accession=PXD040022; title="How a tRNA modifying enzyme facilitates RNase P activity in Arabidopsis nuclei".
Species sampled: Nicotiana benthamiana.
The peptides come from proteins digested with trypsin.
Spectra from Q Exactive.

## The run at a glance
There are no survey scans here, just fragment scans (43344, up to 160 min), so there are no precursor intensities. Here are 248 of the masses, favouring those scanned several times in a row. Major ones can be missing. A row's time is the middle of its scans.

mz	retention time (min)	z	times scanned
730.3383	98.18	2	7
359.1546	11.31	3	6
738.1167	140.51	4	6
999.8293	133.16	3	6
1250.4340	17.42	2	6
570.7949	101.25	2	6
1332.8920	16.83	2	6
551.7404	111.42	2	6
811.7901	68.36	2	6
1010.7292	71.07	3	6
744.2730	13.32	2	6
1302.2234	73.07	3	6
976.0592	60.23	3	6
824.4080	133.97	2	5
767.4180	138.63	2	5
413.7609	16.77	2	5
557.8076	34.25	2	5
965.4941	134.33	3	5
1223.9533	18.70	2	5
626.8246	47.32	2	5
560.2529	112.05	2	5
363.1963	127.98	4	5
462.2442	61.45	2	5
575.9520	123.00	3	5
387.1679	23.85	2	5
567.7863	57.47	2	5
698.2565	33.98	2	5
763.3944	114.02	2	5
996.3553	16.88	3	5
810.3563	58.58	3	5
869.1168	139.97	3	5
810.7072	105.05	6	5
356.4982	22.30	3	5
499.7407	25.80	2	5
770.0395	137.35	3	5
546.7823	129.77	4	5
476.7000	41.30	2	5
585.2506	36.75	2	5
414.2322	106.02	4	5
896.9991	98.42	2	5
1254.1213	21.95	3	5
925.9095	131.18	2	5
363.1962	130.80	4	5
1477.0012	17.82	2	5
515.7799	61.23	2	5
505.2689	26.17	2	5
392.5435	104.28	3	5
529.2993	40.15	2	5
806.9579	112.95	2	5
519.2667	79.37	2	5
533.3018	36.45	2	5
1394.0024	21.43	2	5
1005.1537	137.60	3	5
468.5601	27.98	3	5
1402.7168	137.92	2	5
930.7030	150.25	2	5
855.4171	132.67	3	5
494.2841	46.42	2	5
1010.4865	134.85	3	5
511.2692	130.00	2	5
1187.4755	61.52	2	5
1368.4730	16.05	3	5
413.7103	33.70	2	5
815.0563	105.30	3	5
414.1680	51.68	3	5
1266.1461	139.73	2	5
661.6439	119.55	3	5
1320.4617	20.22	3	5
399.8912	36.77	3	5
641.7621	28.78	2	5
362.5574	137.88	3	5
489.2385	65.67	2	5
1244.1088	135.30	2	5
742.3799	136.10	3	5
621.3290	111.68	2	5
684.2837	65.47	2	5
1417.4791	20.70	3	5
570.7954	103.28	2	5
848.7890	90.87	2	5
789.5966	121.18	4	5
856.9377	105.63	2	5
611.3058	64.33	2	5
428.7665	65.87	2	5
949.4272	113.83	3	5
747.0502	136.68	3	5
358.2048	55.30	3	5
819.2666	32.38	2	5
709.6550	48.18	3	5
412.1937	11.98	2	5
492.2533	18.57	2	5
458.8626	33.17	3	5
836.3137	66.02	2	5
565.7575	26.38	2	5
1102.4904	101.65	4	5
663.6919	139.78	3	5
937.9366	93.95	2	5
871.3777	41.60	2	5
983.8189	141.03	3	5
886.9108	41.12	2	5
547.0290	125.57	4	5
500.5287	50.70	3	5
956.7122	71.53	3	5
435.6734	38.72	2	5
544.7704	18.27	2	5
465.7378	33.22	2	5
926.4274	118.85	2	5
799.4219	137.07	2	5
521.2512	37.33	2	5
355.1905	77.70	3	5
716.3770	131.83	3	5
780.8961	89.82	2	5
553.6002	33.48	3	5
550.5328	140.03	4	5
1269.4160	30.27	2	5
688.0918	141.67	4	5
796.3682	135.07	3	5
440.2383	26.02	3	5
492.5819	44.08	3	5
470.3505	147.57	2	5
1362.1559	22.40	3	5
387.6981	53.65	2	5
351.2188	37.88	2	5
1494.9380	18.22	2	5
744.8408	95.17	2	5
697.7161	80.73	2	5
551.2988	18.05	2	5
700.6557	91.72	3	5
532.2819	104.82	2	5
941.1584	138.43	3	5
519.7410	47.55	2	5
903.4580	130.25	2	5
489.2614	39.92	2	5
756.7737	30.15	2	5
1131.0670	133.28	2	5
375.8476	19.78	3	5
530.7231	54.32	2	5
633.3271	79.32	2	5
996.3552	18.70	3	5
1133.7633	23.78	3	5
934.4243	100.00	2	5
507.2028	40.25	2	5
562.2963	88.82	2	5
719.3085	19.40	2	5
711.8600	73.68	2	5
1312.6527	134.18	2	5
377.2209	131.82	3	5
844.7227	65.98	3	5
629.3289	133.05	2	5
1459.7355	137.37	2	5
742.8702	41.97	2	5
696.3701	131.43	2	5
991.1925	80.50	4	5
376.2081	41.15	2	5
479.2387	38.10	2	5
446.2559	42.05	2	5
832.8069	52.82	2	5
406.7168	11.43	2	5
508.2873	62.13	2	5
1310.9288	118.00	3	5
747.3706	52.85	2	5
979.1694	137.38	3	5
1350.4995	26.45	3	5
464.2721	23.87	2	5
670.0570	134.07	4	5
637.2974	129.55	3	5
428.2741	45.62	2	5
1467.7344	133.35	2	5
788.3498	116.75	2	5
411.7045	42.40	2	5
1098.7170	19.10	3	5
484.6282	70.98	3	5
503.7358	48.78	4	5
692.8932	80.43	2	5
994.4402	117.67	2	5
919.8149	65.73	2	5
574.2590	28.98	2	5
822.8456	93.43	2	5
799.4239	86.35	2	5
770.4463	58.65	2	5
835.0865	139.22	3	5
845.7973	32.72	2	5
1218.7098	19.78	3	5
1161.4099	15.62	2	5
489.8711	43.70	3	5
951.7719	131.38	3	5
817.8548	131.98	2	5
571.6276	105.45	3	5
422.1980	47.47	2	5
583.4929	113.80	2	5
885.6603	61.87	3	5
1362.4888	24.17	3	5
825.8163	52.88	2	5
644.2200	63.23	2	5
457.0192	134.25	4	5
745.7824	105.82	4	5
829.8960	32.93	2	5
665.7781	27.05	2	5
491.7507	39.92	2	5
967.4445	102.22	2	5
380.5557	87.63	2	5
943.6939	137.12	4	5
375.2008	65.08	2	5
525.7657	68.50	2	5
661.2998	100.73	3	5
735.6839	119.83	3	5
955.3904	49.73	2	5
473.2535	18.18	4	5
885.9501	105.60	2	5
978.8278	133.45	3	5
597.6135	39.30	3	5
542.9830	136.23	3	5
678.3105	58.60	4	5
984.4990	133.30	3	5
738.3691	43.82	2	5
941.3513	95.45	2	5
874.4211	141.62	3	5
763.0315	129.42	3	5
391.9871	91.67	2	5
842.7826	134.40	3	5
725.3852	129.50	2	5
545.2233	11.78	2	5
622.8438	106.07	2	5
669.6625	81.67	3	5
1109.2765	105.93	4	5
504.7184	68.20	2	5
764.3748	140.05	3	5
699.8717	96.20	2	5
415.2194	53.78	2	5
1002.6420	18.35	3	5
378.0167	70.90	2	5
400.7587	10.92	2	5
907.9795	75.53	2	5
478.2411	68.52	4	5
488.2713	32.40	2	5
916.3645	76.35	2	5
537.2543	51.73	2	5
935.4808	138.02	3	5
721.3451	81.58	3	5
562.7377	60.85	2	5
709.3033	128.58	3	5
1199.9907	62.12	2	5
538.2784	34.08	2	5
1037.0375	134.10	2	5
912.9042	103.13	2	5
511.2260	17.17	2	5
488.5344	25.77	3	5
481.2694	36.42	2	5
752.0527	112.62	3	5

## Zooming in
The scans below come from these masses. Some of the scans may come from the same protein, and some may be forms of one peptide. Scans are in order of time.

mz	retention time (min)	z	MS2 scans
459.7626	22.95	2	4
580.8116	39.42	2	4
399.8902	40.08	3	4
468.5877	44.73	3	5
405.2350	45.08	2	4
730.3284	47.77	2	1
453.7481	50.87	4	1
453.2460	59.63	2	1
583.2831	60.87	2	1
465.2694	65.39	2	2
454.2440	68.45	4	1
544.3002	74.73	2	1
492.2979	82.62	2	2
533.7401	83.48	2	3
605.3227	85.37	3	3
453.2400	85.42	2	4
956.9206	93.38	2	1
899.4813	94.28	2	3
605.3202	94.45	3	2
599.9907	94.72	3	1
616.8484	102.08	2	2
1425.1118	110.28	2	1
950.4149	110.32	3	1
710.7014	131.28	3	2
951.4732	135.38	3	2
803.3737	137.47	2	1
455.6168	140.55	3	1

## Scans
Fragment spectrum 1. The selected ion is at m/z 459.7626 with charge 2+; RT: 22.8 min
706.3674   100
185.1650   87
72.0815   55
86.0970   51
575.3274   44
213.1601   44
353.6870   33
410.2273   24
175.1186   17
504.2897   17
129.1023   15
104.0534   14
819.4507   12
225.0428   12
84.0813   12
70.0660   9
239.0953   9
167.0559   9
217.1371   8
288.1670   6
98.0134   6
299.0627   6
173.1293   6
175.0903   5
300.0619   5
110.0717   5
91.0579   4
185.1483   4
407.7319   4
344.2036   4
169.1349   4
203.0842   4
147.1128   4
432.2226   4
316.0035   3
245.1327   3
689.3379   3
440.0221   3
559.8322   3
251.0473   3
Candidate peptides:
1) VLMASNKR (prob. 98%)
Protein: Uncharacterized protein LOC104248051 (LOC104248051, A0A1U7YHD6, Nicotiana sylvestris)
Identified fragments: 72.08 -> imm V | 84.08 -> imm K-NH3 | 86.10 -> imm L/I | 104.05 -> imm M | 175.09 -> int MA-CO | 175.12 -> y1 | 185.17 -> a2 | 203.08 -> int MA | 213.16 -> b2 | 217.14 -> int LM-CO | 245.13 -> int LM | 288.17 -> y5²⁺ | 344.20 -> b3 | 353.69 -> y6²⁺ | 410.23 -> y7²⁺ | 504.29 -> y4 | 575.33 -> y5 | 689.34 -> y6-NH3 | 706.37 -> y6 | 819.45 -> y7

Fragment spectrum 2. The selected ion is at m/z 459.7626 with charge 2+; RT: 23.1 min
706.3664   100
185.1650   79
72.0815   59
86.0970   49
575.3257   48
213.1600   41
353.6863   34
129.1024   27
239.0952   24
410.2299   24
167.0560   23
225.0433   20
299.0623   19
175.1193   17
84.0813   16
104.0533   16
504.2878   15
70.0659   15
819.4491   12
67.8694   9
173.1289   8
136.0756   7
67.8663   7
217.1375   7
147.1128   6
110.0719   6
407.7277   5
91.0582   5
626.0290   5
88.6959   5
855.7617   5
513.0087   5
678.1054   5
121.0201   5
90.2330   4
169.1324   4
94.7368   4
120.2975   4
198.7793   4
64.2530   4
The same precursor as scan 1 and at about the same time. The peaks in common include that scan's b2, y1, y4, y5, y6, y6²⁺, y7 and y7²⁺.
Candidate peptides:
1) VLMASNKR (prob. 98%)
Protein: Uncharacterized protein LOC104248051 (LOC104248051, A0A1U7YHD6, Nicotiana sylvestris)
Identified fragments: 72.08 -> imm V | 84.08 -> imm K-NH3 | 86.10 -> imm L/I | 104.05 -> imm M | 175.12 -> y1 | 185.17 -> a2 | 213.16 -> b2 | 353.69 -> y6²⁺ | 410.23 -> y7²⁺ | 504.29 -> y4 | 575.33 -> y5 | 706.37 -> y6 | 819.45 -> y7

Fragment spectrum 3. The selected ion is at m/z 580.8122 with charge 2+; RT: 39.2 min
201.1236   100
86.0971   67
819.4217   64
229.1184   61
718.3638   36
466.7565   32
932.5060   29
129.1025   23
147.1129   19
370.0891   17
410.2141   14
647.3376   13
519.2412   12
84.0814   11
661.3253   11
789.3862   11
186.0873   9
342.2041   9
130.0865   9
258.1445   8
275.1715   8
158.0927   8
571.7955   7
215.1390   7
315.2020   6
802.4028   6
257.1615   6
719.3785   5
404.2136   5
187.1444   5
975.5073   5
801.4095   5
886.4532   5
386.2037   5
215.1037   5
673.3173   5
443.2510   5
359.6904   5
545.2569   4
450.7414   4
Candidate peptides:
1) DIITAKDEQK (prob. 99%)
Protein: Small ribosomal subunit protein uS4c (rps4, Q3C1H5, Nicotiana sylvestris)
Identified fragments: 84.08 -> imm K-NH3 | 86.10 -> imm L/I | 129.10 -> y1-H2O | 130.09 -> y1-NH3 | 147.11 -> y1 | 187.14 -> int IT-CO | 201.12 -> a2 | 215.14 -> int IT | 229.12 -> b2 | 257.16 -> y2-H2O | 258.14 -> y2-NH3 | 275.17 -> y2 | 342.20 -> b3 | 359.69 -> y6²⁺ | 386.20 -> y3-H2O | 404.21 -> y3 | 410.21 -> y7²⁺ | 443.25 -> b4 | 466.76 -> y8²⁺ | 519.24 -> y4 | 647.34 -> y5 | 801.41 -> y7-H2O | 819.42 -> y7 | 886.45 -> b8 | 932.51 -> y8

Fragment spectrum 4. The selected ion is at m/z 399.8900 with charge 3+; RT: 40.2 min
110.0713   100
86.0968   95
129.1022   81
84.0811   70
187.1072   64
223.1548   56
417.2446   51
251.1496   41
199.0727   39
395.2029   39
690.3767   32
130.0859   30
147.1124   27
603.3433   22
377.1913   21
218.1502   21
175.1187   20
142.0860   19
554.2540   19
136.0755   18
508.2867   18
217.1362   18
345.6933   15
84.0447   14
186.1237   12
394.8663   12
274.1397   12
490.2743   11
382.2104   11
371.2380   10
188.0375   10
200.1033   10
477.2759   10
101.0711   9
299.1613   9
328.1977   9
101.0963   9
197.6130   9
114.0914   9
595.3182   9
Candidate peptides:
1) HISGLQRMQK (prob. 65%)
2) something else (prob. 35%)
Protein: Uncharacterized protein LOC107818560 (LOC107818560, A0AC58TJF8, Nicotiana tabacum), if the peptide is right
Identified fragments: 84.04 -> imm Q-NH3 | 84.08 -> imm K-NH3 | 86.10 -> imm L/I | 101.07 -> imm Q | 110.07 -> imm H | 129.10 -> y1-H2O | 130.09 -> y1-NH3 | 147.11 -> y1 | 223.15 -> a2 | 251.15 -> b2 | 377.19 -> b4-H2O | 395.20 -> b4 | 490.27 -> b5-H2O | 508.29 -> b5 | 690.38 -> y5

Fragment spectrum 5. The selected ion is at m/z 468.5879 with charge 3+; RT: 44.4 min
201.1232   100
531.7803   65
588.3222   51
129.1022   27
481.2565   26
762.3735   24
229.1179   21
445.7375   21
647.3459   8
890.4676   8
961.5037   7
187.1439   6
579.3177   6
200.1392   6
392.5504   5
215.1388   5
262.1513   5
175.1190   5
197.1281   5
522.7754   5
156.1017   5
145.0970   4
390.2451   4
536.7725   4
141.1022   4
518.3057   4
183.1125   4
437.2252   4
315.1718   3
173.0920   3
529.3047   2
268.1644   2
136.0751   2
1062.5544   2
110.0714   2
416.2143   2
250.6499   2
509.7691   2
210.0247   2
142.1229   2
Compared with scan 3, the neutral mass is about 243.13 Da heavier. Shared peaks include scan 3's b2. Shifted by that mass: that scan's y1 to 390.25 (y3 here), y2 to 518.31 (y4 here), y3 to 647.35 (y5 here), y4 to 762.37 (y6 here), y5 to 890.47 (y7 here).
Candidate peptides:
1) DIITAKDEQKSR (prob. 99%)
Protein: Small ribosomal subunit protein uS4c (rps4, Q3C1H5, Nicotiana sylvestris)
Identified fragments: 145.10 -> int TA-CO | 173.09 -> int TA | 175.12 -> y1 | 187.14 -> int IT-CO | 197.13 -> int IT-H2O | 200.14 -> int AK | 201.12 -> a2 | 215.14 -> int IT | 229.12 -> b2 | 250.65 -> y4-H2O²⁺ | 262.15 -> y2 | 315.17 -> y5-H2O²⁺ | 390.25 -> y3 | 392.55 -> y10³⁺ | 416.21 -> int TAKD | 437.23 -> y7-NH3²⁺ | 445.74 -> y7²⁺ | 481.26 -> y8²⁺ | 518.31 -> y4 | 522.78 -> y9-H2O²⁺ | 531.78 -> y9²⁺ | 579.32 -> y10-H2O²⁺ | 588.32 -> y10²⁺ | 647.35 -> y5 | 762.37 -> y6 | 890.47 -> y7 | 961.50 -> y8 | 1062.55 -> y9

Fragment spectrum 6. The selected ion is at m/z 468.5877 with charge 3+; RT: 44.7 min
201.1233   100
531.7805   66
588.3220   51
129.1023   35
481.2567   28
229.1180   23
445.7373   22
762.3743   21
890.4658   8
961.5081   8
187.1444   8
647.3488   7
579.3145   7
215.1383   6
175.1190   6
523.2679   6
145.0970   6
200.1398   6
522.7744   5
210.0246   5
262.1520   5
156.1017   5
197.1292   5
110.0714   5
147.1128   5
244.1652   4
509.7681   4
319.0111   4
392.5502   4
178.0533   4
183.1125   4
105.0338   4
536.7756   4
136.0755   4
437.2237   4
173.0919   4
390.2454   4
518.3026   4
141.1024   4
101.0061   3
The same precursor as scan 5 and at about the same time. Shared peaks include scan 5's y6, y7, y7²⁺, y8, y8²⁺, y9²⁺, y10²⁺ and y10³⁺.
Candidate peptides:
1) DIITAKDEQKSR (prob. 99%)
Protein: Small ribosomal subunit protein uS4c (rps4, Q3C1H5, Nicotiana sylvestris)
Identified fragments: 145.10 -> int TA-CO | 173.09 -> int TA | 175.12 -> y1 | 187.14 -> int IT-CO | 197.13 -> int IT-H2O | 200.14 -> int AK | 201.12 -> a2 | 215.14 -> int IT | 229.12 -> b2 | 262.15 -> y2 | 390.25 -> y3 | 392.55 -> y10³⁺ | 437.22 -> y7-NH3²⁺ | 445.74 -> y7²⁺ | 481.26 -> y8²⁺ | 518.30 -> y4 | 522.77 -> y9-H2O²⁺ | 523.27 -> y9-NH3²⁺ | 531.78 -> y9²⁺ | 579.31 -> y10-H2O²⁺ | 588.32 -> y10²⁺ | 647.35 -> y5 | 762.37 -> y6 | 890.47 -> y7 | 961.51 -> y8

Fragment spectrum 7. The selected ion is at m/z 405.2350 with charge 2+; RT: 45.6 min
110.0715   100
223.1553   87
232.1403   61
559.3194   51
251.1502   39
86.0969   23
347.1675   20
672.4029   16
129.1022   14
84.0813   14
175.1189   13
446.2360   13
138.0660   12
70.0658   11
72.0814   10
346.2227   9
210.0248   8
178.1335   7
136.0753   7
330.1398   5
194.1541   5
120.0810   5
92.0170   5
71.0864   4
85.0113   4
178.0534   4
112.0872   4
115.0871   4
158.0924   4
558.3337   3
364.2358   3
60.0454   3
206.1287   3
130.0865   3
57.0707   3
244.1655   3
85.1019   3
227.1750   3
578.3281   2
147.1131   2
Candidate peptides:
1) HILVN(deam)GR (prob. 99%)
Protein: Small ribosomal subunit protein uS4c (rps4, Q3C1H5, Nicotiana sylvestris)
Identified fragments: 72.08 -> imm V | 86.10 -> imm L/I | 110.07 -> imm H | 112.09 -> imm R-NH3 | 158.09 -> y1-NH3 | 175.12 -> y1 | 223.16 -> a2 | 227.18 -> int IL | 232.14 -> y2 | 251.15 -> b2 | 330.14 -> y3-NH3 | 346.22 -> b3-H2O | 347.17 -> y3 | 364.24 -> b3 | 446.24 -> y4 | 559.32 -> y5 | 578.33 -> b5 | 672.40 -> y6

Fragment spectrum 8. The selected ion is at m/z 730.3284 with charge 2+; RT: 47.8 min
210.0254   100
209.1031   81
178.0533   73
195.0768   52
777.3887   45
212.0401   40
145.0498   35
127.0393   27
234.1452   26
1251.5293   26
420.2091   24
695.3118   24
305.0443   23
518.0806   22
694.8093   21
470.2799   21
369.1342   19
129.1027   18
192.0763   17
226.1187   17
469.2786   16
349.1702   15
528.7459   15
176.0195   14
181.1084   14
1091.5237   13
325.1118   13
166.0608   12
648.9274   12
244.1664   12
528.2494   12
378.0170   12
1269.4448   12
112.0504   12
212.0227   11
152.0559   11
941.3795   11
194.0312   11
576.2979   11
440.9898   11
Candidate peptides:
1) AHC(cam)DGETLGVADSK (prob. 99%)
Protein: Probable nucleolar protein 5-2 (LOC104220418, A0A1U7VTB3, Nicotiana sylvestris)
Identified fragments: 129.10 -> y1-H2O | 181.11 -> a2 | 209.10 -> b2 | 234.15 -> y2 | 349.17 -> y3 | 369.13 -> b3 | 420.21 -> y4 | 576.30 -> y6 | 694.81 -> y13²⁺ | 695.31 -> y13²⁺ iso1 | 941.38 -> b9 | 1091.52 -> y11

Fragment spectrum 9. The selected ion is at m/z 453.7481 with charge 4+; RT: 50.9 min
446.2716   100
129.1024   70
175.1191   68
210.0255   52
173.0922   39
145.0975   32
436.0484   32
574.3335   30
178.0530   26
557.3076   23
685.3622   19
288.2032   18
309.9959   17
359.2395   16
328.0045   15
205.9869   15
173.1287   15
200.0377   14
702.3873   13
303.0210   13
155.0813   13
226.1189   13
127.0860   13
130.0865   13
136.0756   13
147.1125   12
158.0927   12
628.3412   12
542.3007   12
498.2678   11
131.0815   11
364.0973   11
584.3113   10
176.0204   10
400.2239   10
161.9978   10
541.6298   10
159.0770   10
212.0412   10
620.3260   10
Candidate peptides:
1) ATGGNKTKTPGPGAQSALR (prob. 99%)
Identified fragments: 131.08 -> int TG-CO | 145.10 -> a2 | 155.08 -> b2-H2O | 158.09 -> y1-NH3 | 159.08 -> int TG | 173.09 -> b2 | 175.12 -> y1 | 226.12 -> int PGA | 288.20 -> y2 | 359.24 -> y3 | 400.22 -> y8²⁺ | 446.27 -> y4 | 498.27 -> b11-H2O²⁺ | 557.31 -> y5-NH3 | 574.33 -> y5 | 584.31 -> b13²⁺ | 628.34 -> y6-NH3 | 685.36 -> y7-NH3 | 702.39 -> y7

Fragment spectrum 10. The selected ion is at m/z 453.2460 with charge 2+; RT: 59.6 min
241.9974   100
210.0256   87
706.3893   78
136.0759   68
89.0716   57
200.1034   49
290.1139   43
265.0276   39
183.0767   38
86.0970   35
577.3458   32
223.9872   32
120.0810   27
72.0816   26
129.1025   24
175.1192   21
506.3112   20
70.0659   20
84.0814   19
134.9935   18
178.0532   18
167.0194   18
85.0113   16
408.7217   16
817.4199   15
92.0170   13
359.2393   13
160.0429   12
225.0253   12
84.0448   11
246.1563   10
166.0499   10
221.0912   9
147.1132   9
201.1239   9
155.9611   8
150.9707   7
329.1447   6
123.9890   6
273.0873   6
Candidate peptides:
1) AQEAFLAR (prob. 99%)
Protein: Fructose-bisphosphate aldolase (LOC107784214, A0A1S3Z8U8, Nicotiana tabacum)
Identified fragments: 84.04 -> imm E-H2O | 86.10 -> imm L/I | 120.08 -> imm F | 175.12 -> y1 | 183.08 -> b2-NH3 | 200.10 -> b2 | 246.16 -> y2 | 329.14 -> b3 | 359.24 -> y3 | 408.72 -> y7-H2O²⁺ | 506.31 -> y4 | 577.35 -> y5 | 706.39 -> y6 | 817.42 -> y7-NH3

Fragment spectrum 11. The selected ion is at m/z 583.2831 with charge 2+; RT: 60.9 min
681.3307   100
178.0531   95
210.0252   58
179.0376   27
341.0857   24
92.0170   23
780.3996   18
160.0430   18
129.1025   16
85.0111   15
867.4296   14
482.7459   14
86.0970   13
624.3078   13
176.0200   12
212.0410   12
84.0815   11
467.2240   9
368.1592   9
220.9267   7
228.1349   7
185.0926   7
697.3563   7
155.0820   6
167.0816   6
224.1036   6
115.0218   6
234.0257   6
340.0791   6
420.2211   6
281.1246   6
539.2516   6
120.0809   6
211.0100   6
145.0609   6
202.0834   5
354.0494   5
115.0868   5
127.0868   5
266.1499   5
Candidate peptides:
1) SGGPSVGGFSSAR (prob. 99%)
Protein: Uncharacterized protein LOC104216203 (LOC104216203, A0A1U7VQA0, Nicotiana sylvestris)
Identified fragments: 120.08 -> imm F | 145.06 -> b2 | 202.08 -> b3 | 281.12 -> b4-H2O | 368.16 -> b5-H2O | 420.22 -> y4 | 467.22 -> b6-H2O | 482.75 -> y10²⁺ | 624.31 -> y6 | 681.33 -> y7 | 780.40 -> y8 | 867.43 -> y9

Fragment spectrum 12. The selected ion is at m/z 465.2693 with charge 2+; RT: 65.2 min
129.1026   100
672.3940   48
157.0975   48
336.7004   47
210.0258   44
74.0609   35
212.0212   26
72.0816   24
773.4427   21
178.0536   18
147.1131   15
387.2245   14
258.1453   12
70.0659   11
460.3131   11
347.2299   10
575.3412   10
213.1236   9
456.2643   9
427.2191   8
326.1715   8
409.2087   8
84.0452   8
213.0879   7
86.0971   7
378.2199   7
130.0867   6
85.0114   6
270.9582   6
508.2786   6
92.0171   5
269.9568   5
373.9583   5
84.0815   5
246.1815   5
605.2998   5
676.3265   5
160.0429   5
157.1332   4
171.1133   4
Candidate peptides:
1) GVTPDITVK (prob. 99%)
Protein: Small ribosomal subunit protein uS7cz/uS7cy (rps7-A, Q3C1M8, Nicotiana sylvestris)
Identified fragments: 70.07 -> imm P | 72.08 -> imm V | 74.06 -> imm T | 84.08 -> imm K-NH3 | 86.10 -> imm L/I | 129.10 -> a2 | 130.09 -> y1-NH3 | 147.11 -> y1 | 157.10 -> b2 | 213.09 -> int PD | 246.18 -> y2 | 258.15 -> b3 | 326.17 -> int PDI | 336.70 -> y6²⁺ | 347.23 -> y3 | 378.22 -> y7-H2O²⁺ | 387.22 -> y7²⁺ | 427.22 -> int TPDI | 456.26 -> precursor-H2O²⁺ | 460.31 -> y4 | 575.34 -> y5 | 672.39 -> y6 | 773.44 -> y7

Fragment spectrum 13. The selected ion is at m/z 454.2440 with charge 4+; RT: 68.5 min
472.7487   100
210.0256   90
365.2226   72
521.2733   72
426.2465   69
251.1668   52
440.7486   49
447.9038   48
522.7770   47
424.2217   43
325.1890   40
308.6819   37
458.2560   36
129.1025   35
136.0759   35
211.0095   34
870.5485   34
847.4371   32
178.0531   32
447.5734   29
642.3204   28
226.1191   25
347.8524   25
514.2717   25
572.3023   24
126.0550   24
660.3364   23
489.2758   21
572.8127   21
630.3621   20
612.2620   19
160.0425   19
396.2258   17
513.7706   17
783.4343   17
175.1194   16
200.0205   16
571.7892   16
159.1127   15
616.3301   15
Candidate peptides:
1) APQVYTIPPPKEQM(ox)AK (prob. 40%)
2) something else (prob. 60%)
Identified fragments: 129.10 -> y1-H2O | 136.08 -> imm Y | 325.19 -> int PQV | 347.85 -> y9³⁺ | 396.23 -> b4 | 424.22 -> y7²⁺ | 440.75 -> y8-CH4SO²⁺ | 472.75 -> y8²⁺ | 489.28 -> y9-CH4SO²⁺ | 521.27 -> y9²⁺ | 642.32 -> b6-H2O | 660.34 -> b6 | 783.43 -> y7-CH4SO | 847.44 -> y7

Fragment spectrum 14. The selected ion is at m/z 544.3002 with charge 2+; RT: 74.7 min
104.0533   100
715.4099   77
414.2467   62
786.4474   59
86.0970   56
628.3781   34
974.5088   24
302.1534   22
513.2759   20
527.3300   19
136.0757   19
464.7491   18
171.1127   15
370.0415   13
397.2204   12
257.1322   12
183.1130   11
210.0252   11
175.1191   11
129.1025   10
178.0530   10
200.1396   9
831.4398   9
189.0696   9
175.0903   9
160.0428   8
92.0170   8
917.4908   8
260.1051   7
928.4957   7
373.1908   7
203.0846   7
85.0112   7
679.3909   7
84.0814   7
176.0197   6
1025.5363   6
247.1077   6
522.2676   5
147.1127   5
Candidate peptides:
1) LGMASTIPAAR (prob. 99%)
Protein: Small ribosomal subunit protein uS4c (rps4, Q3C1H5, Nicotiana sylvestris)
Identified fragments: 86.10 -> imm L/I | 104.05 -> imm M | 171.11 -> b2 | 175.09 -> int MA-CO | 175.12 -> y1 | 189.07 -> int GM | 203.08 -> int MA | 260.11 -> int GMA | 302.15 -> b3 | 373.19 -> b4 | 397.22 -> y4-NH3 | 414.25 -> y4 | 527.33 -> y5 | 628.38 -> y6 | 715.41 -> y7 | 786.45 -> y8 | 917.49 -> y9 | 974.51 -> y10

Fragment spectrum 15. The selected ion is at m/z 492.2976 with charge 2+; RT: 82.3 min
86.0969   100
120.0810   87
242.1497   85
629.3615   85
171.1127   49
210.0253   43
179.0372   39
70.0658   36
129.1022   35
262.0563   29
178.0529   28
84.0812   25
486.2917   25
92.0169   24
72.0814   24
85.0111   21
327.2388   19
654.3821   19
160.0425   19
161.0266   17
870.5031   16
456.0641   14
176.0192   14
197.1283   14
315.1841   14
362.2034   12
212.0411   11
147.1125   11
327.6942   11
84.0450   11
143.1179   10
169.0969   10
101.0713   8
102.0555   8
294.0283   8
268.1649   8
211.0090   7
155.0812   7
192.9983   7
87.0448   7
Candidate peptides:
1) LGALPGLTNK (prob. 99%)
Protein: Small ribosomal subunit protein uS4c (rps4, Q3C1H5, Nicotiana sylvestris)
Identified fragments: 70.07 -> imm P | 84.08 -> imm K-NH3 | 86.10 -> imm L/I | 129.10 -> y1-H2O | 143.12 -> a2 | 147.11 -> y1 | 155.08 -> int PG | 171.11 -> b2 | 242.15 -> b3 | 268.16 -> int LPG | 315.18 -> y6²⁺ | 362.20 -> y3 | 629.36 -> y6 | 870.50 -> y9

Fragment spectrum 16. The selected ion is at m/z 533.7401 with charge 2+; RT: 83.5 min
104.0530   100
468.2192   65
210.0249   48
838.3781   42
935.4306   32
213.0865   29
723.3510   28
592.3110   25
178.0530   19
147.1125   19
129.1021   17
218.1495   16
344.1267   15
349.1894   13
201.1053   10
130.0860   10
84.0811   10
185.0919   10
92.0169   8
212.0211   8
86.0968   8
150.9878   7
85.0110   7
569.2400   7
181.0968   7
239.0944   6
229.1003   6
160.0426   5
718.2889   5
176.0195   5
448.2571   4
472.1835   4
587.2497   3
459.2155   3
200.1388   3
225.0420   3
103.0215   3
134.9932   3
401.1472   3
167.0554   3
Candidate peptides:
1) MPDMGSVMAK (prob. 99%)
Protein: Nascent polypeptide-associated complex subunit alpha-like protein 2 (LOC107778929, A0A1S3YRR6, Nicotiana tabacum)
Identified fragments: 84.08 -> imm K-NH3 | 104.05 -> imm M | 129.10 -> y1-H2O | 130.09 -> y1-NH3 | 147.11 -> y1 | 185.09 -> int PD-CO | 200.14 -> y2-H2O | 201.11 -> a2 | 213.09 -> int PD | 218.15 -> y2 | 229.10 -> b2 | 344.13 -> b3 | 349.19 -> y3 | 401.15 -> int PDMG | 448.26 -> y4 | 459.22 -> y9-H2O²⁺ | 468.22 -> y9²⁺ | 587.25 -> int PDMGSV | 592.31 -> y6 | 718.29 -> b7 | 723.35 -> y7 | 838.38 -> y8 | 935.43 -> y9

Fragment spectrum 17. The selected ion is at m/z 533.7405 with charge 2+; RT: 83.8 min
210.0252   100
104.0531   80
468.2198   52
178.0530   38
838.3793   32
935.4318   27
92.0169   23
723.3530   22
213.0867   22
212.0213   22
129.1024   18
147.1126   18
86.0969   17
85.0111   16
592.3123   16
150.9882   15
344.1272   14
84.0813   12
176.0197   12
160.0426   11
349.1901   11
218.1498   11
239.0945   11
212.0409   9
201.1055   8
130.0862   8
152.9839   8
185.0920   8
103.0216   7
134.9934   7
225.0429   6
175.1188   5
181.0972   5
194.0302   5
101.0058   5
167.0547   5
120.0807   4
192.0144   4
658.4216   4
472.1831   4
Same precursor as scan 16 and at about the same time. Recurring here: that scan's y1, y2, y3, y6, y7, y8, y9 and y9²⁺.
Candidate peptides:
1) MPDMGSVMAK (prob. 99%)
Protein: Nascent polypeptide-associated complex subunit alpha-like protein 2 (LOC107778929, A0A1S3YRR6, Nicotiana tabacum)
Identified fragments: 84.08 -> imm K-NH3 | 104.05 -> imm M | 129.10 -> y1-H2O | 130.09 -> y1-NH3 | 147.11 -> y1 | 185.09 -> int PD-CO | 201.11 -> a2 | 213.09 -> int PD | 218.15 -> y2 | 344.13 -> b3 | 349.19 -> y3 | 468.22 -> y9²⁺ | 592.31 -> y6 | 723.35 -> y7 | 838.38 -> y8 | 935.43 -> y9

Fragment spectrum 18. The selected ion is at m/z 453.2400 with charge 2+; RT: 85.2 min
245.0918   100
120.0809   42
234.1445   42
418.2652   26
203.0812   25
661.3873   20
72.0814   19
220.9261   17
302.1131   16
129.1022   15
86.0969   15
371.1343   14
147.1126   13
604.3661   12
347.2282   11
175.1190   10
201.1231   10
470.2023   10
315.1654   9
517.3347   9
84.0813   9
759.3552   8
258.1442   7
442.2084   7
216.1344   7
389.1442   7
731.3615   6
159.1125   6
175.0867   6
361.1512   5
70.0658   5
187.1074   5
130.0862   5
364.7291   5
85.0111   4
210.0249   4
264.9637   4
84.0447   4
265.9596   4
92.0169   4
Candidate peptides:
1) (ac)-MAGSGLSIK (prob. 90%)
Protein: Sucrose synthase (LOC107789130, A0A1S3ZPS6, Nicotiana tabacum)
Identified fragments: 84.08 -> imm K-NH3 | 86.10 -> imm L/I | 129.10 -> y1-H2O | 130.09 -> y1-NH3 | 147.11 -> y1 | 201.12 -> int LS | 245.09 -> b2 | 258.14 -> int SGL | 302.11 -> b3 | 315.17 -> int GSGL | 347.23 -> y3 | 361.15 -> a4 | 371.13 -> b4-H2O | 389.14 -> b4 | 517.33 -> y5 | 604.37 -> y6 | 661.39 -> y7

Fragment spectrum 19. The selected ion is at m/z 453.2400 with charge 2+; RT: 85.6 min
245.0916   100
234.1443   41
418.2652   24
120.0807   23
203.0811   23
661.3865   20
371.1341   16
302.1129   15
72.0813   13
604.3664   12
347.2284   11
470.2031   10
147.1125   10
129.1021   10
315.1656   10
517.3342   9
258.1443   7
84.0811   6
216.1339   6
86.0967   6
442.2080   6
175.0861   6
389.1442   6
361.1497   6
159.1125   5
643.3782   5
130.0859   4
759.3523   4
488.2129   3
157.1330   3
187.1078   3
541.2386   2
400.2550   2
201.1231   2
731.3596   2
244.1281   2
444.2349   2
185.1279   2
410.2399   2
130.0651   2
Same precursor as scan 18 and at about the same time. Shared peaks include scan 18's b2, b3, b4, y1, y3, y5, y6 and y7.
Candidate peptides:
1) (ac)-MAGSGLSIK (prob. 90%)
2) (ac)-MAGSGLISK (prob. 5%)
Protein: Sucrose synthase (LOC107789130, A0A1S3ZPS6, Nicotiana tabacum)
Identified fragments, assuming the first: 84.08 -> imm K-NH3 | 86.10 -> imm L/I | 129.10 -> y1-H2O | 130.09 -> y1-NH3 | 147.11 -> y1 | 201.12 -> int LS | 245.09 -> b2 | 258.14 -> int SGL | 302.11 -> b3 | 315.17 -> int GSGL | 347.23 -> y3 | 371.13 -> b4-H2O | 389.14 -> b4 | 444.23 -> precursor-H2O²⁺ | 517.33 -> y5 | 541.24 -> b6-H2O | 604.37 -> y6 | 643.38 -> y7-H2O | 661.39 -> y7

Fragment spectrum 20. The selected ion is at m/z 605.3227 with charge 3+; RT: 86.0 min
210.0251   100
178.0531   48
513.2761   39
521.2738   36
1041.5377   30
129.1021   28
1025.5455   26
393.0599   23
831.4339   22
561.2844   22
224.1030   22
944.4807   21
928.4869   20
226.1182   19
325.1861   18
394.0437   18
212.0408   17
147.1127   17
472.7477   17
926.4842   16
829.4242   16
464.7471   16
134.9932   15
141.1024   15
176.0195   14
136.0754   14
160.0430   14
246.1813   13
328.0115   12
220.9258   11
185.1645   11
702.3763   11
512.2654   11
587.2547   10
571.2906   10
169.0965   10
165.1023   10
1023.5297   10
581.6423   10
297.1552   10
Candidate peptides:
1) APQVYTIPPPKEQM(ox)AK (prob. 25%)
2) APQVYTIPP(ox)PKEQMAK (prob. 5%)
3) APQVYTIP(ox)PPKEQMAK (prob. 5%)
4) something else (prob. 65%)
Identified fragments, assuming the first: 129.10 -> y1-H2O | 136.08 -> imm Y | 141.10 -> a2 | 147.11 -> y1 | 169.10 -> b2 | 297.16 -> b3 | 325.19 -> int PQV | 472.75 -> y8²⁺ | 512.27 -> y9-H2O²⁺ | 521.27 -> y9²⁺ | 581.64 -> y15³⁺ | 702.38 -> int PQVYTI | 829.42 -> y7-H2O | 926.48 -> y8-H2O | 944.48 -> y8 | 1023.53 -> y9-H2O | 1041.54 -> y9

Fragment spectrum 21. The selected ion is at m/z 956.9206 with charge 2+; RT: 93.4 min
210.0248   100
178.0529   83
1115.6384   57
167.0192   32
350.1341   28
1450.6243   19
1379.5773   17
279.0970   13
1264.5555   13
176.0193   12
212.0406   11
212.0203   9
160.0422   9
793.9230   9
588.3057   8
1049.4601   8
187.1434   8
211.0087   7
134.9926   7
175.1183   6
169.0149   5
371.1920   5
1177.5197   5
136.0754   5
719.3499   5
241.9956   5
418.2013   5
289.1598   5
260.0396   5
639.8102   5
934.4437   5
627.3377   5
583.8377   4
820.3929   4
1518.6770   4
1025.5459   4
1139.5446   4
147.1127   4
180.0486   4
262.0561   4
Candidate peptides:
1) YDALADSQDNTMGLENR (prob. 99%)
Protein: Probable nucleolar protein 5-2 (LOC104220418, A0A1U7VTB3, Nicotiana sylvestris)
Identified fragments: 136.08 -> imm Y | 175.12 -> y1 | 279.10 -> b2 | 289.16 -> y2 | 350.13 -> b3 | 371.19 -> int DALA | 418.20 -> y3 | 588.31 -> y5 | 719.35 -> y6 | 820.39 -> y7 | 934.44 -> y8 | 1049.46 -> y9 | 1177.52 -> y10 | 1264.56 -> y11 | 1379.58 -> y12 | 1450.62 -> y13

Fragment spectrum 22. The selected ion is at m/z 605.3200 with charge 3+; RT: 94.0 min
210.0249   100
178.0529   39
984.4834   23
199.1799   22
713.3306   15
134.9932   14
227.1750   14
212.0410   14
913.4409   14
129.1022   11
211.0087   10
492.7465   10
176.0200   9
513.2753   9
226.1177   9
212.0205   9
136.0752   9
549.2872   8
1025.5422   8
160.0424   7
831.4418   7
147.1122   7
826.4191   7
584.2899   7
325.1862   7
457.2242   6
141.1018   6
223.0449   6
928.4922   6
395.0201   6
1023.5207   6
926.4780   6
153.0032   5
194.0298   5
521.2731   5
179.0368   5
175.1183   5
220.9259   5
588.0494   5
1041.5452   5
Candidate peptides:
1) APQVYTIP(ox)PPKEQMAK (prob. 20%)
2) AP(ox)QVYTIPPPKEQMAK (prob. 10%)
3) APQVYTIPPPKEQM(ox)AK (prob. 5%)
4) something else (prob. 65%)
Identified fragments, assuming the first: 129.10 -> y1-H2O | 136.08 -> imm Y | 141.10 -> a2 | 147.11 -> y1 | 521.27 -> y9²⁺ | 831.44 -> y7 | 928.49 -> y8 | 1023.52 -> y9-H2O | 1041.55 -> y9

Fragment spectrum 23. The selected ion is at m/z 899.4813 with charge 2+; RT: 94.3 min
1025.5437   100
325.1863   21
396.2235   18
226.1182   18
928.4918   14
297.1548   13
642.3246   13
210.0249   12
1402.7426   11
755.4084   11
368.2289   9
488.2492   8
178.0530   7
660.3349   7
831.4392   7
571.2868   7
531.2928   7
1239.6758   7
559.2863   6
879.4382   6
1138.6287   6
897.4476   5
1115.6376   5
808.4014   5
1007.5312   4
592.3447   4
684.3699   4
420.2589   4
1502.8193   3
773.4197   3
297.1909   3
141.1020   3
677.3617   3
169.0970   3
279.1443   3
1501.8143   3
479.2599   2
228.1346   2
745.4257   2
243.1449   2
Candidate peptides:
1) APQVYTIPPPKEQMAK (prob. 99%)
Identified fragments: 141.10 -> a2 | 169.10 -> b2 | 226.12 -> int PQ | 228.13 -> int QV | 279.14 -> b3-H2O | 297.15 -> b3 | 325.19 -> int PQV | 368.23 -> a4 | 396.22 -> b4 | 420.26 -> int PPPK | 488.25 -> int PQVY | 531.29 -> a5 | 559.29 -> b5 | 642.32 -> b6-H2O | 660.33 -> b6 | 677.36 -> int PPPKEQ | 745.43 -> a7 | 755.41 -> b7-H2O | 773.42 -> b7 | 831.44 -> y7 | 928.49 -> y8 | 1007.53 -> y9-H2O | 1025.54 -> y9 | 1138.63 -> y10 | 1239.68 -> y11 | 1402.74 -> y12 | 1501.81 -> y13 | 1502.82 -> y13 iso1

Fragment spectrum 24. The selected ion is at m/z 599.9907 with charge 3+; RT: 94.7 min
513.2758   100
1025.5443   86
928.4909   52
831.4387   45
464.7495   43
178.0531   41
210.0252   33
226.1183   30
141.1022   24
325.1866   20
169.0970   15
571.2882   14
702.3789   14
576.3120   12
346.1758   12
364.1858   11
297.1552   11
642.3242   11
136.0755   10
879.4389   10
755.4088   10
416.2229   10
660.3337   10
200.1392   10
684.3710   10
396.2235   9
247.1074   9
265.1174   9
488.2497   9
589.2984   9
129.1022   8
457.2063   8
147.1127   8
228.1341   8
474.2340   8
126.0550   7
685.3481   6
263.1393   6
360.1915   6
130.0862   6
Same neutral mass as scan 23, in a different charge state and at about the same time. Recurring here: scan 23's b2, b3, b4, b6, y7, y8 and y9.
Candidate peptides:
1) APQVYTIPPPKEQMAK (prob. 99%)
Identified fragments: 129.10 -> y1-H2O | 130.09 -> y1-NH3 | 136.08 -> imm Y | 141.10 -> a2 | 147.11 -> y1 | 169.10 -> b2 | 200.14 -> y2-H2O | 226.12 -> int PQ | 228.13 -> int QV | 247.11 -> int YT-H2O | 263.14 -> int VY | 265.12 -> int YT | 297.16 -> b3 | 325.19 -> int PQV | 346.18 -> int VYT-H2O | 364.19 -> int VYT | 396.22 -> b4 | 416.22 -> y7²⁺ | 464.75 -> y8²⁺ | 488.25 -> int PQVY | 513.28 -> y9²⁺ | 576.31 -> y15³⁺ | 589.30 -> int PQVYT | 642.32 -> b6-H2O | 660.33 -> b6 | 702.38 -> int PQVYTI | 755.41 -> b7-H2O | 831.44 -> y7 | 928.49 -> y8 | 1025.54 -> y9

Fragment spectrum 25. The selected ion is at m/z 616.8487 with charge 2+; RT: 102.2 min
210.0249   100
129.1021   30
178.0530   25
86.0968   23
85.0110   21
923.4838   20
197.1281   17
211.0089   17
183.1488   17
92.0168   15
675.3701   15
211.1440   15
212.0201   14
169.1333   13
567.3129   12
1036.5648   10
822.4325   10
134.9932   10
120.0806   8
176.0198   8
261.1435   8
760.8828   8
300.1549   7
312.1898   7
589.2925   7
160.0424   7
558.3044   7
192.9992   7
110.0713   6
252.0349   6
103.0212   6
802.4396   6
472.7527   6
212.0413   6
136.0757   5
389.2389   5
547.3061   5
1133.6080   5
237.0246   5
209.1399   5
Candidate peptides: none found

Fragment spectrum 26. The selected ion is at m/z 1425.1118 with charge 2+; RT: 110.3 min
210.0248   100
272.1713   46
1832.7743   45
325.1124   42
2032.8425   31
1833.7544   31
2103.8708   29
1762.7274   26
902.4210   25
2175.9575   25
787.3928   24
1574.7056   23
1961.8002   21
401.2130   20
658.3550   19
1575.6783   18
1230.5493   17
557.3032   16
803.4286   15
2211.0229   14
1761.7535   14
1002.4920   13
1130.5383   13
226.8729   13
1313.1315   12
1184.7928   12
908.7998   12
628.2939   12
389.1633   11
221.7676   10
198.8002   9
Candidate peptides:
1) SDVSPSTAAAEADEEEEEVDETGVEPR with an M+1 precursor (prob. 99%)
Protein: Nascent polypeptide-associated complex subunit alpha-like protein 2 (LOC107778929, A0A1S3YRR6, Nicotiana tabacum)
Identified fragments: 272.17 -> y2 | 389.16 -> b4 | 401.21 -> y3 | 557.30 -> y5 | 658.36 -> y6 | 787.39 -> y7 | 902.42 -> y8 | 1130.54 -> y10 | 1230.55 -> y23²⁺ | 1761.75 -> y15 | 1832.77 -> y16 | 1961.80 -> y17 | 2032.84 -> y18 | 2103.87 -> y19

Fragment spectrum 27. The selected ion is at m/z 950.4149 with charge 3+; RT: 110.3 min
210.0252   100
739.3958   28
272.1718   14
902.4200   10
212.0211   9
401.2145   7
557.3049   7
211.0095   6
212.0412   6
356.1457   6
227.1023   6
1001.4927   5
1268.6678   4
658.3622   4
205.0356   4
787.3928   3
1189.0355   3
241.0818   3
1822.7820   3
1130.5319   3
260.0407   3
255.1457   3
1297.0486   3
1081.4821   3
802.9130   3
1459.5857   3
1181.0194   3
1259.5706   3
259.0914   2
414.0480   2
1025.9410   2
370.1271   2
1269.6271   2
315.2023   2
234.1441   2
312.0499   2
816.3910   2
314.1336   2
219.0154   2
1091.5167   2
Candidate peptides:
1) SDVSPSTAAAEADEEEEEVDETGVEPR with an M+1 precursor (prob. 90%)
Protein: Nascent polypeptide-associated complex subunit alpha-like protein 2 (LOC107778929, A0A1S3YRR6, Nicotiana tabacum)
Identified fragments: 255.15 -> y2-NH3 | 272.17 -> y2 | 401.21 -> y3 | 557.30 -> y5 | 787.39 -> y7 | 902.42 -> y8 | 1001.49 -> y9 | 1130.53 -> y10 | 1259.57 -> y11

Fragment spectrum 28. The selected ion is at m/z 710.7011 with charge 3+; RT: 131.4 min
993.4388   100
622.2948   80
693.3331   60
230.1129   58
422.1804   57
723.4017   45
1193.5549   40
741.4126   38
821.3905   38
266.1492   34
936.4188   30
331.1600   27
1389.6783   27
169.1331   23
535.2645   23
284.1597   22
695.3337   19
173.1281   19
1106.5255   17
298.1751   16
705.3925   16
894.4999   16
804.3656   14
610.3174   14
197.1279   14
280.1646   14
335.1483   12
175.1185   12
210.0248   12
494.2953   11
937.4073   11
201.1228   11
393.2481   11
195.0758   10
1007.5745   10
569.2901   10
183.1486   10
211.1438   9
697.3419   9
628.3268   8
Candidate peptides:
1) TQTPLSLPVSLGDQASISC(cam)R (prob. 99%)
Identified fragments: 169.13 -> int PV-CO | 173.13 -> int LS-CO | 175.12 -> y1 | 183.15 -> int PL-CO | 197.13 -> int PV | 201.12 -> int LS | 211.14 -> int PL | 230.11 -> b2 | 266.15 -> int PVS-H2O | 280.16 -> int PLS-H2O | 284.16 -> int PVS | 298.18 -> int PLS | 331.16 -> b3 | 335.15 -> y2 | 422.18 -> y3 | 535.26 -> y4 | 569.29 -> int PVSLGD | 610.32 -> b6-H2O | 622.29 -> y5 | 628.33 -> b6 | 693.33 -> y6 | 723.40 -> b7-H2O | 741.41 -> b7 | 804.37 -> y7-NH3 | 821.39 -> y7 | 936.42 -> y8 | 993.44 -> y9 | 1106.53 -> y10 | 1193.55 -> y11 | 1389.68 -> y13

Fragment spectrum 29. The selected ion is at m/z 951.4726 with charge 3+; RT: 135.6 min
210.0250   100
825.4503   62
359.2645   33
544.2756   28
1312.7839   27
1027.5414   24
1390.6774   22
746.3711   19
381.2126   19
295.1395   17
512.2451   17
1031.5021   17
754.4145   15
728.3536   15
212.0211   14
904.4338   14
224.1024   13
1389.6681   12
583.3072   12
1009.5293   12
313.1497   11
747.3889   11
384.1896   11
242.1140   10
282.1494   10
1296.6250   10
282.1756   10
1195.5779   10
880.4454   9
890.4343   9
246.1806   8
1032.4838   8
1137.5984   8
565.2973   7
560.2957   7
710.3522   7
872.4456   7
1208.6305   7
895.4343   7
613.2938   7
Candidate peptides: no confident match

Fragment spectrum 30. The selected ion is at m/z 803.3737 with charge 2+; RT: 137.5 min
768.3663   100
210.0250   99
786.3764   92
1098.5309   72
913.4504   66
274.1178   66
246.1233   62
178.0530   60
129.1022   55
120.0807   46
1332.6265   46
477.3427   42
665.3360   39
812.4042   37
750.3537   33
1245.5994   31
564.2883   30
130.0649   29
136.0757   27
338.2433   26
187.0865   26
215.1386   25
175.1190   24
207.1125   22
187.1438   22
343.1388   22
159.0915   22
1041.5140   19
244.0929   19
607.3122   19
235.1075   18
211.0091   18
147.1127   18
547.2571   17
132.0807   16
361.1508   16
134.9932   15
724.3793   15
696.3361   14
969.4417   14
Candidate peptides:
1) SWSFGQTFTGGQFR (prob. 99%)
Protein: Expansin (LOC104213231, A0A1U7VGL4, Nicotiana sylvestris)
Identified fragments: 120.08 -> imm F | 159.09 -> imm W | 175.12 -> y1 | 207.11 -> int SF-CO | 235.11 -> int SF | 246.12 -> a2 | 274.12 -> b2 | 343.14 -> b3-H2O | 361.15 -> b3 | 547.26 -> y5-NH3 | 564.29 -> y5 | 665.34 -> y6 | 812.40 -> y7 | 913.45 -> y8 | 1041.51 -> y9 | 1098.53 -> y10 | 1245.60 -> y11 | 1332.63 -> y12

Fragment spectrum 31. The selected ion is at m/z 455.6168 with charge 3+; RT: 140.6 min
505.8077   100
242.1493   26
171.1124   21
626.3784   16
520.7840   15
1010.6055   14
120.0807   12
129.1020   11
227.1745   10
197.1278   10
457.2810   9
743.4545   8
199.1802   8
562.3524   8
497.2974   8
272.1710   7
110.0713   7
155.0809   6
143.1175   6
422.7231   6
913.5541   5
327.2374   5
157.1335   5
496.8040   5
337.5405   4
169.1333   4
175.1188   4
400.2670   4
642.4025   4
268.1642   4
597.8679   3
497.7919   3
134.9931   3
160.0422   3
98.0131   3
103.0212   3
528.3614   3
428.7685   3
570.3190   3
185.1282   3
Against scan 15, this peptide measures about 381.25 Da heavier. Recurring here: scan 15's b2 and b3. Shifted by that mass, divided by the ion's charge: that scan's y1 to 528.36 (y4 here), y3 to 743.45 (y6 here), y6 to 1010.61 (y9 here), y6²⁺ to 505.81 (y9²⁺ here).
Candidate peptides:
1) LGALPGLTNKKPR (prob. 99%)
Protein: Small ribosomal subunit protein uS4c (rps4, Q3C1H5, Nicotiana sylvestris)
Identified fragments: 143.12 -> a2 | 155.08 -> int PG | 157.13 -> int AL-CO | 171.11 -> b2 | 175.12 -> y1 | 185.13 -> int AL | 242.15 -> b3 | 268.16 -> int LPG | 272.17 -> y2 | 400.27 -> y3 | 428.77 -> y7²⁺ | 457.28 -> y8²⁺ | 496.80 -> y9-H2O²⁺ | 497.30 -> y9-NH3²⁺ | 505.81 -> y9²⁺ | 528.36 -> y4 | 562.35 -> y10²⁺ | 597.87 -> y11²⁺ | 626.38 -> y12²⁺ | 642.40 -> y5 | 743.45 -> y6 | 913.55 -> y8 | 1010.61 -> y9

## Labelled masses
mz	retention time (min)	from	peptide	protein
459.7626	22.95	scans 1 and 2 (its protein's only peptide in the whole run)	VLMASNKR	Uncharacterized protein LOC104248051 (A0A1U7YHD6) (rests on one peptide)
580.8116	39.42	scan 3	DIITAKDEQK	rps4
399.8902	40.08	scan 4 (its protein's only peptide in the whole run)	HISGLQRMQK (uncertain)	Uncharacterized protein LOC107818560 (A0AC58TJF8), if the peptide is right (rests on one peptide)
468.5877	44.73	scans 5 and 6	DIITAKDEQKSR	rps4
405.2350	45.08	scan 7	HILVN(deam)GR	rps4
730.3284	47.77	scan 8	AHC(cam)DGETLGVADSK	Probable nucleolar protein 5-2 (A0A1U7VTB3)
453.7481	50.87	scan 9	ATGGNKTKTPGPGAQSALR	-
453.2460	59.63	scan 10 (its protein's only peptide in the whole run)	AQEAFLAR	Fructose-bisphosphate aldolase (A0A1S3Z8U8) (rests on one peptide)
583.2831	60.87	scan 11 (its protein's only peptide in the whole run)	SGGPSVGGFSSAR	Uncharacterized protein LOC104216203 (A0A1U7VQA0) (rests on one peptide)
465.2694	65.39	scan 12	GVTPDITVK	rps7-A
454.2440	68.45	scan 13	APQVYTIPPPKEQM(ox)AK (only a guess)	-
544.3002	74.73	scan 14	LGMASTIPAAR	rps4
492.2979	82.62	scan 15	LGALPGLTNK	rps4
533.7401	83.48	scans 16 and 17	MPDMGSVMAK	Nascent polypeptide-associated complex subunit alpha-like protein 2 (A0A1S3YRR6)
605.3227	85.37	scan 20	APQVYTIPPPKEQM(ox)AK (only a guess)	-
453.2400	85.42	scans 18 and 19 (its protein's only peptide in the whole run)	(ac)-MAGSGLSIK	Sucrose synthase (A0A1S3ZPS6) (rests on one peptide)
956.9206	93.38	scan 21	YDALADSQDNTMGLENR	Probable nucleolar protein 5-2 (A0A1U7VTB3)
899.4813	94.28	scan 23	APQVYTIPPPKEQMAK	-
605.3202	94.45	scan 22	APQVYTIP(ox)PPKEQMAK (only a guess)	-
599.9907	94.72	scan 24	APQVYTIPPPKEQMAK	-
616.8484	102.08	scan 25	unassigned	-
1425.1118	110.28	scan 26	SDVSPSTAAAEADEEEEEVDETGVEPR with an M+1 precursor	Nascent polypeptide-associated complex subunit alpha-like protein 2 (A0A1S3YRR6)
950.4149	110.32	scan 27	SDVSPSTAAAEADEEEEEVDETGVEPR with an M+1 precursor	Nascent polypeptide-associated complex subunit alpha-like protein 2 (A0A1S3YRR6)
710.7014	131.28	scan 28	TQTPLSLPVSLGDQASISC(cam)R	-
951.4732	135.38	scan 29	unassigned	-
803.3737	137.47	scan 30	SWSFGQTFTGGQFR	Expansin (A0A1U7VGL4)
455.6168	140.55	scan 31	LGALPGLTNKKPR	rps4

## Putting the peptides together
- Scans 3, 5, 6, 7, 14, 15 and 31: 6 peptides of Small ribosomal subunit protein uS4c (rps4, Q3C1H5, Nicotiana sylvestris). These scans cover residues 15-27, 98-108, 115-121 and 134-145 of its 201 residues.
- Scans 8 and 21: 2 peptides of Probable nucleolar protein 5-2 (LOC104220418, A0A1U7VTB3, Nicotiana sylvestris). These scans cover residues 78-91 and 370-386 of its 559 residues.
- Scans 16, 17, 26 and 27: 2 peptides of Nascent polypeptide-associated complex subunit alpha-like protein 2 (LOC107778929, A0A1S3YRR6, Nicotiana tabacum). These scans cover residues 135-171 of its 207 residues.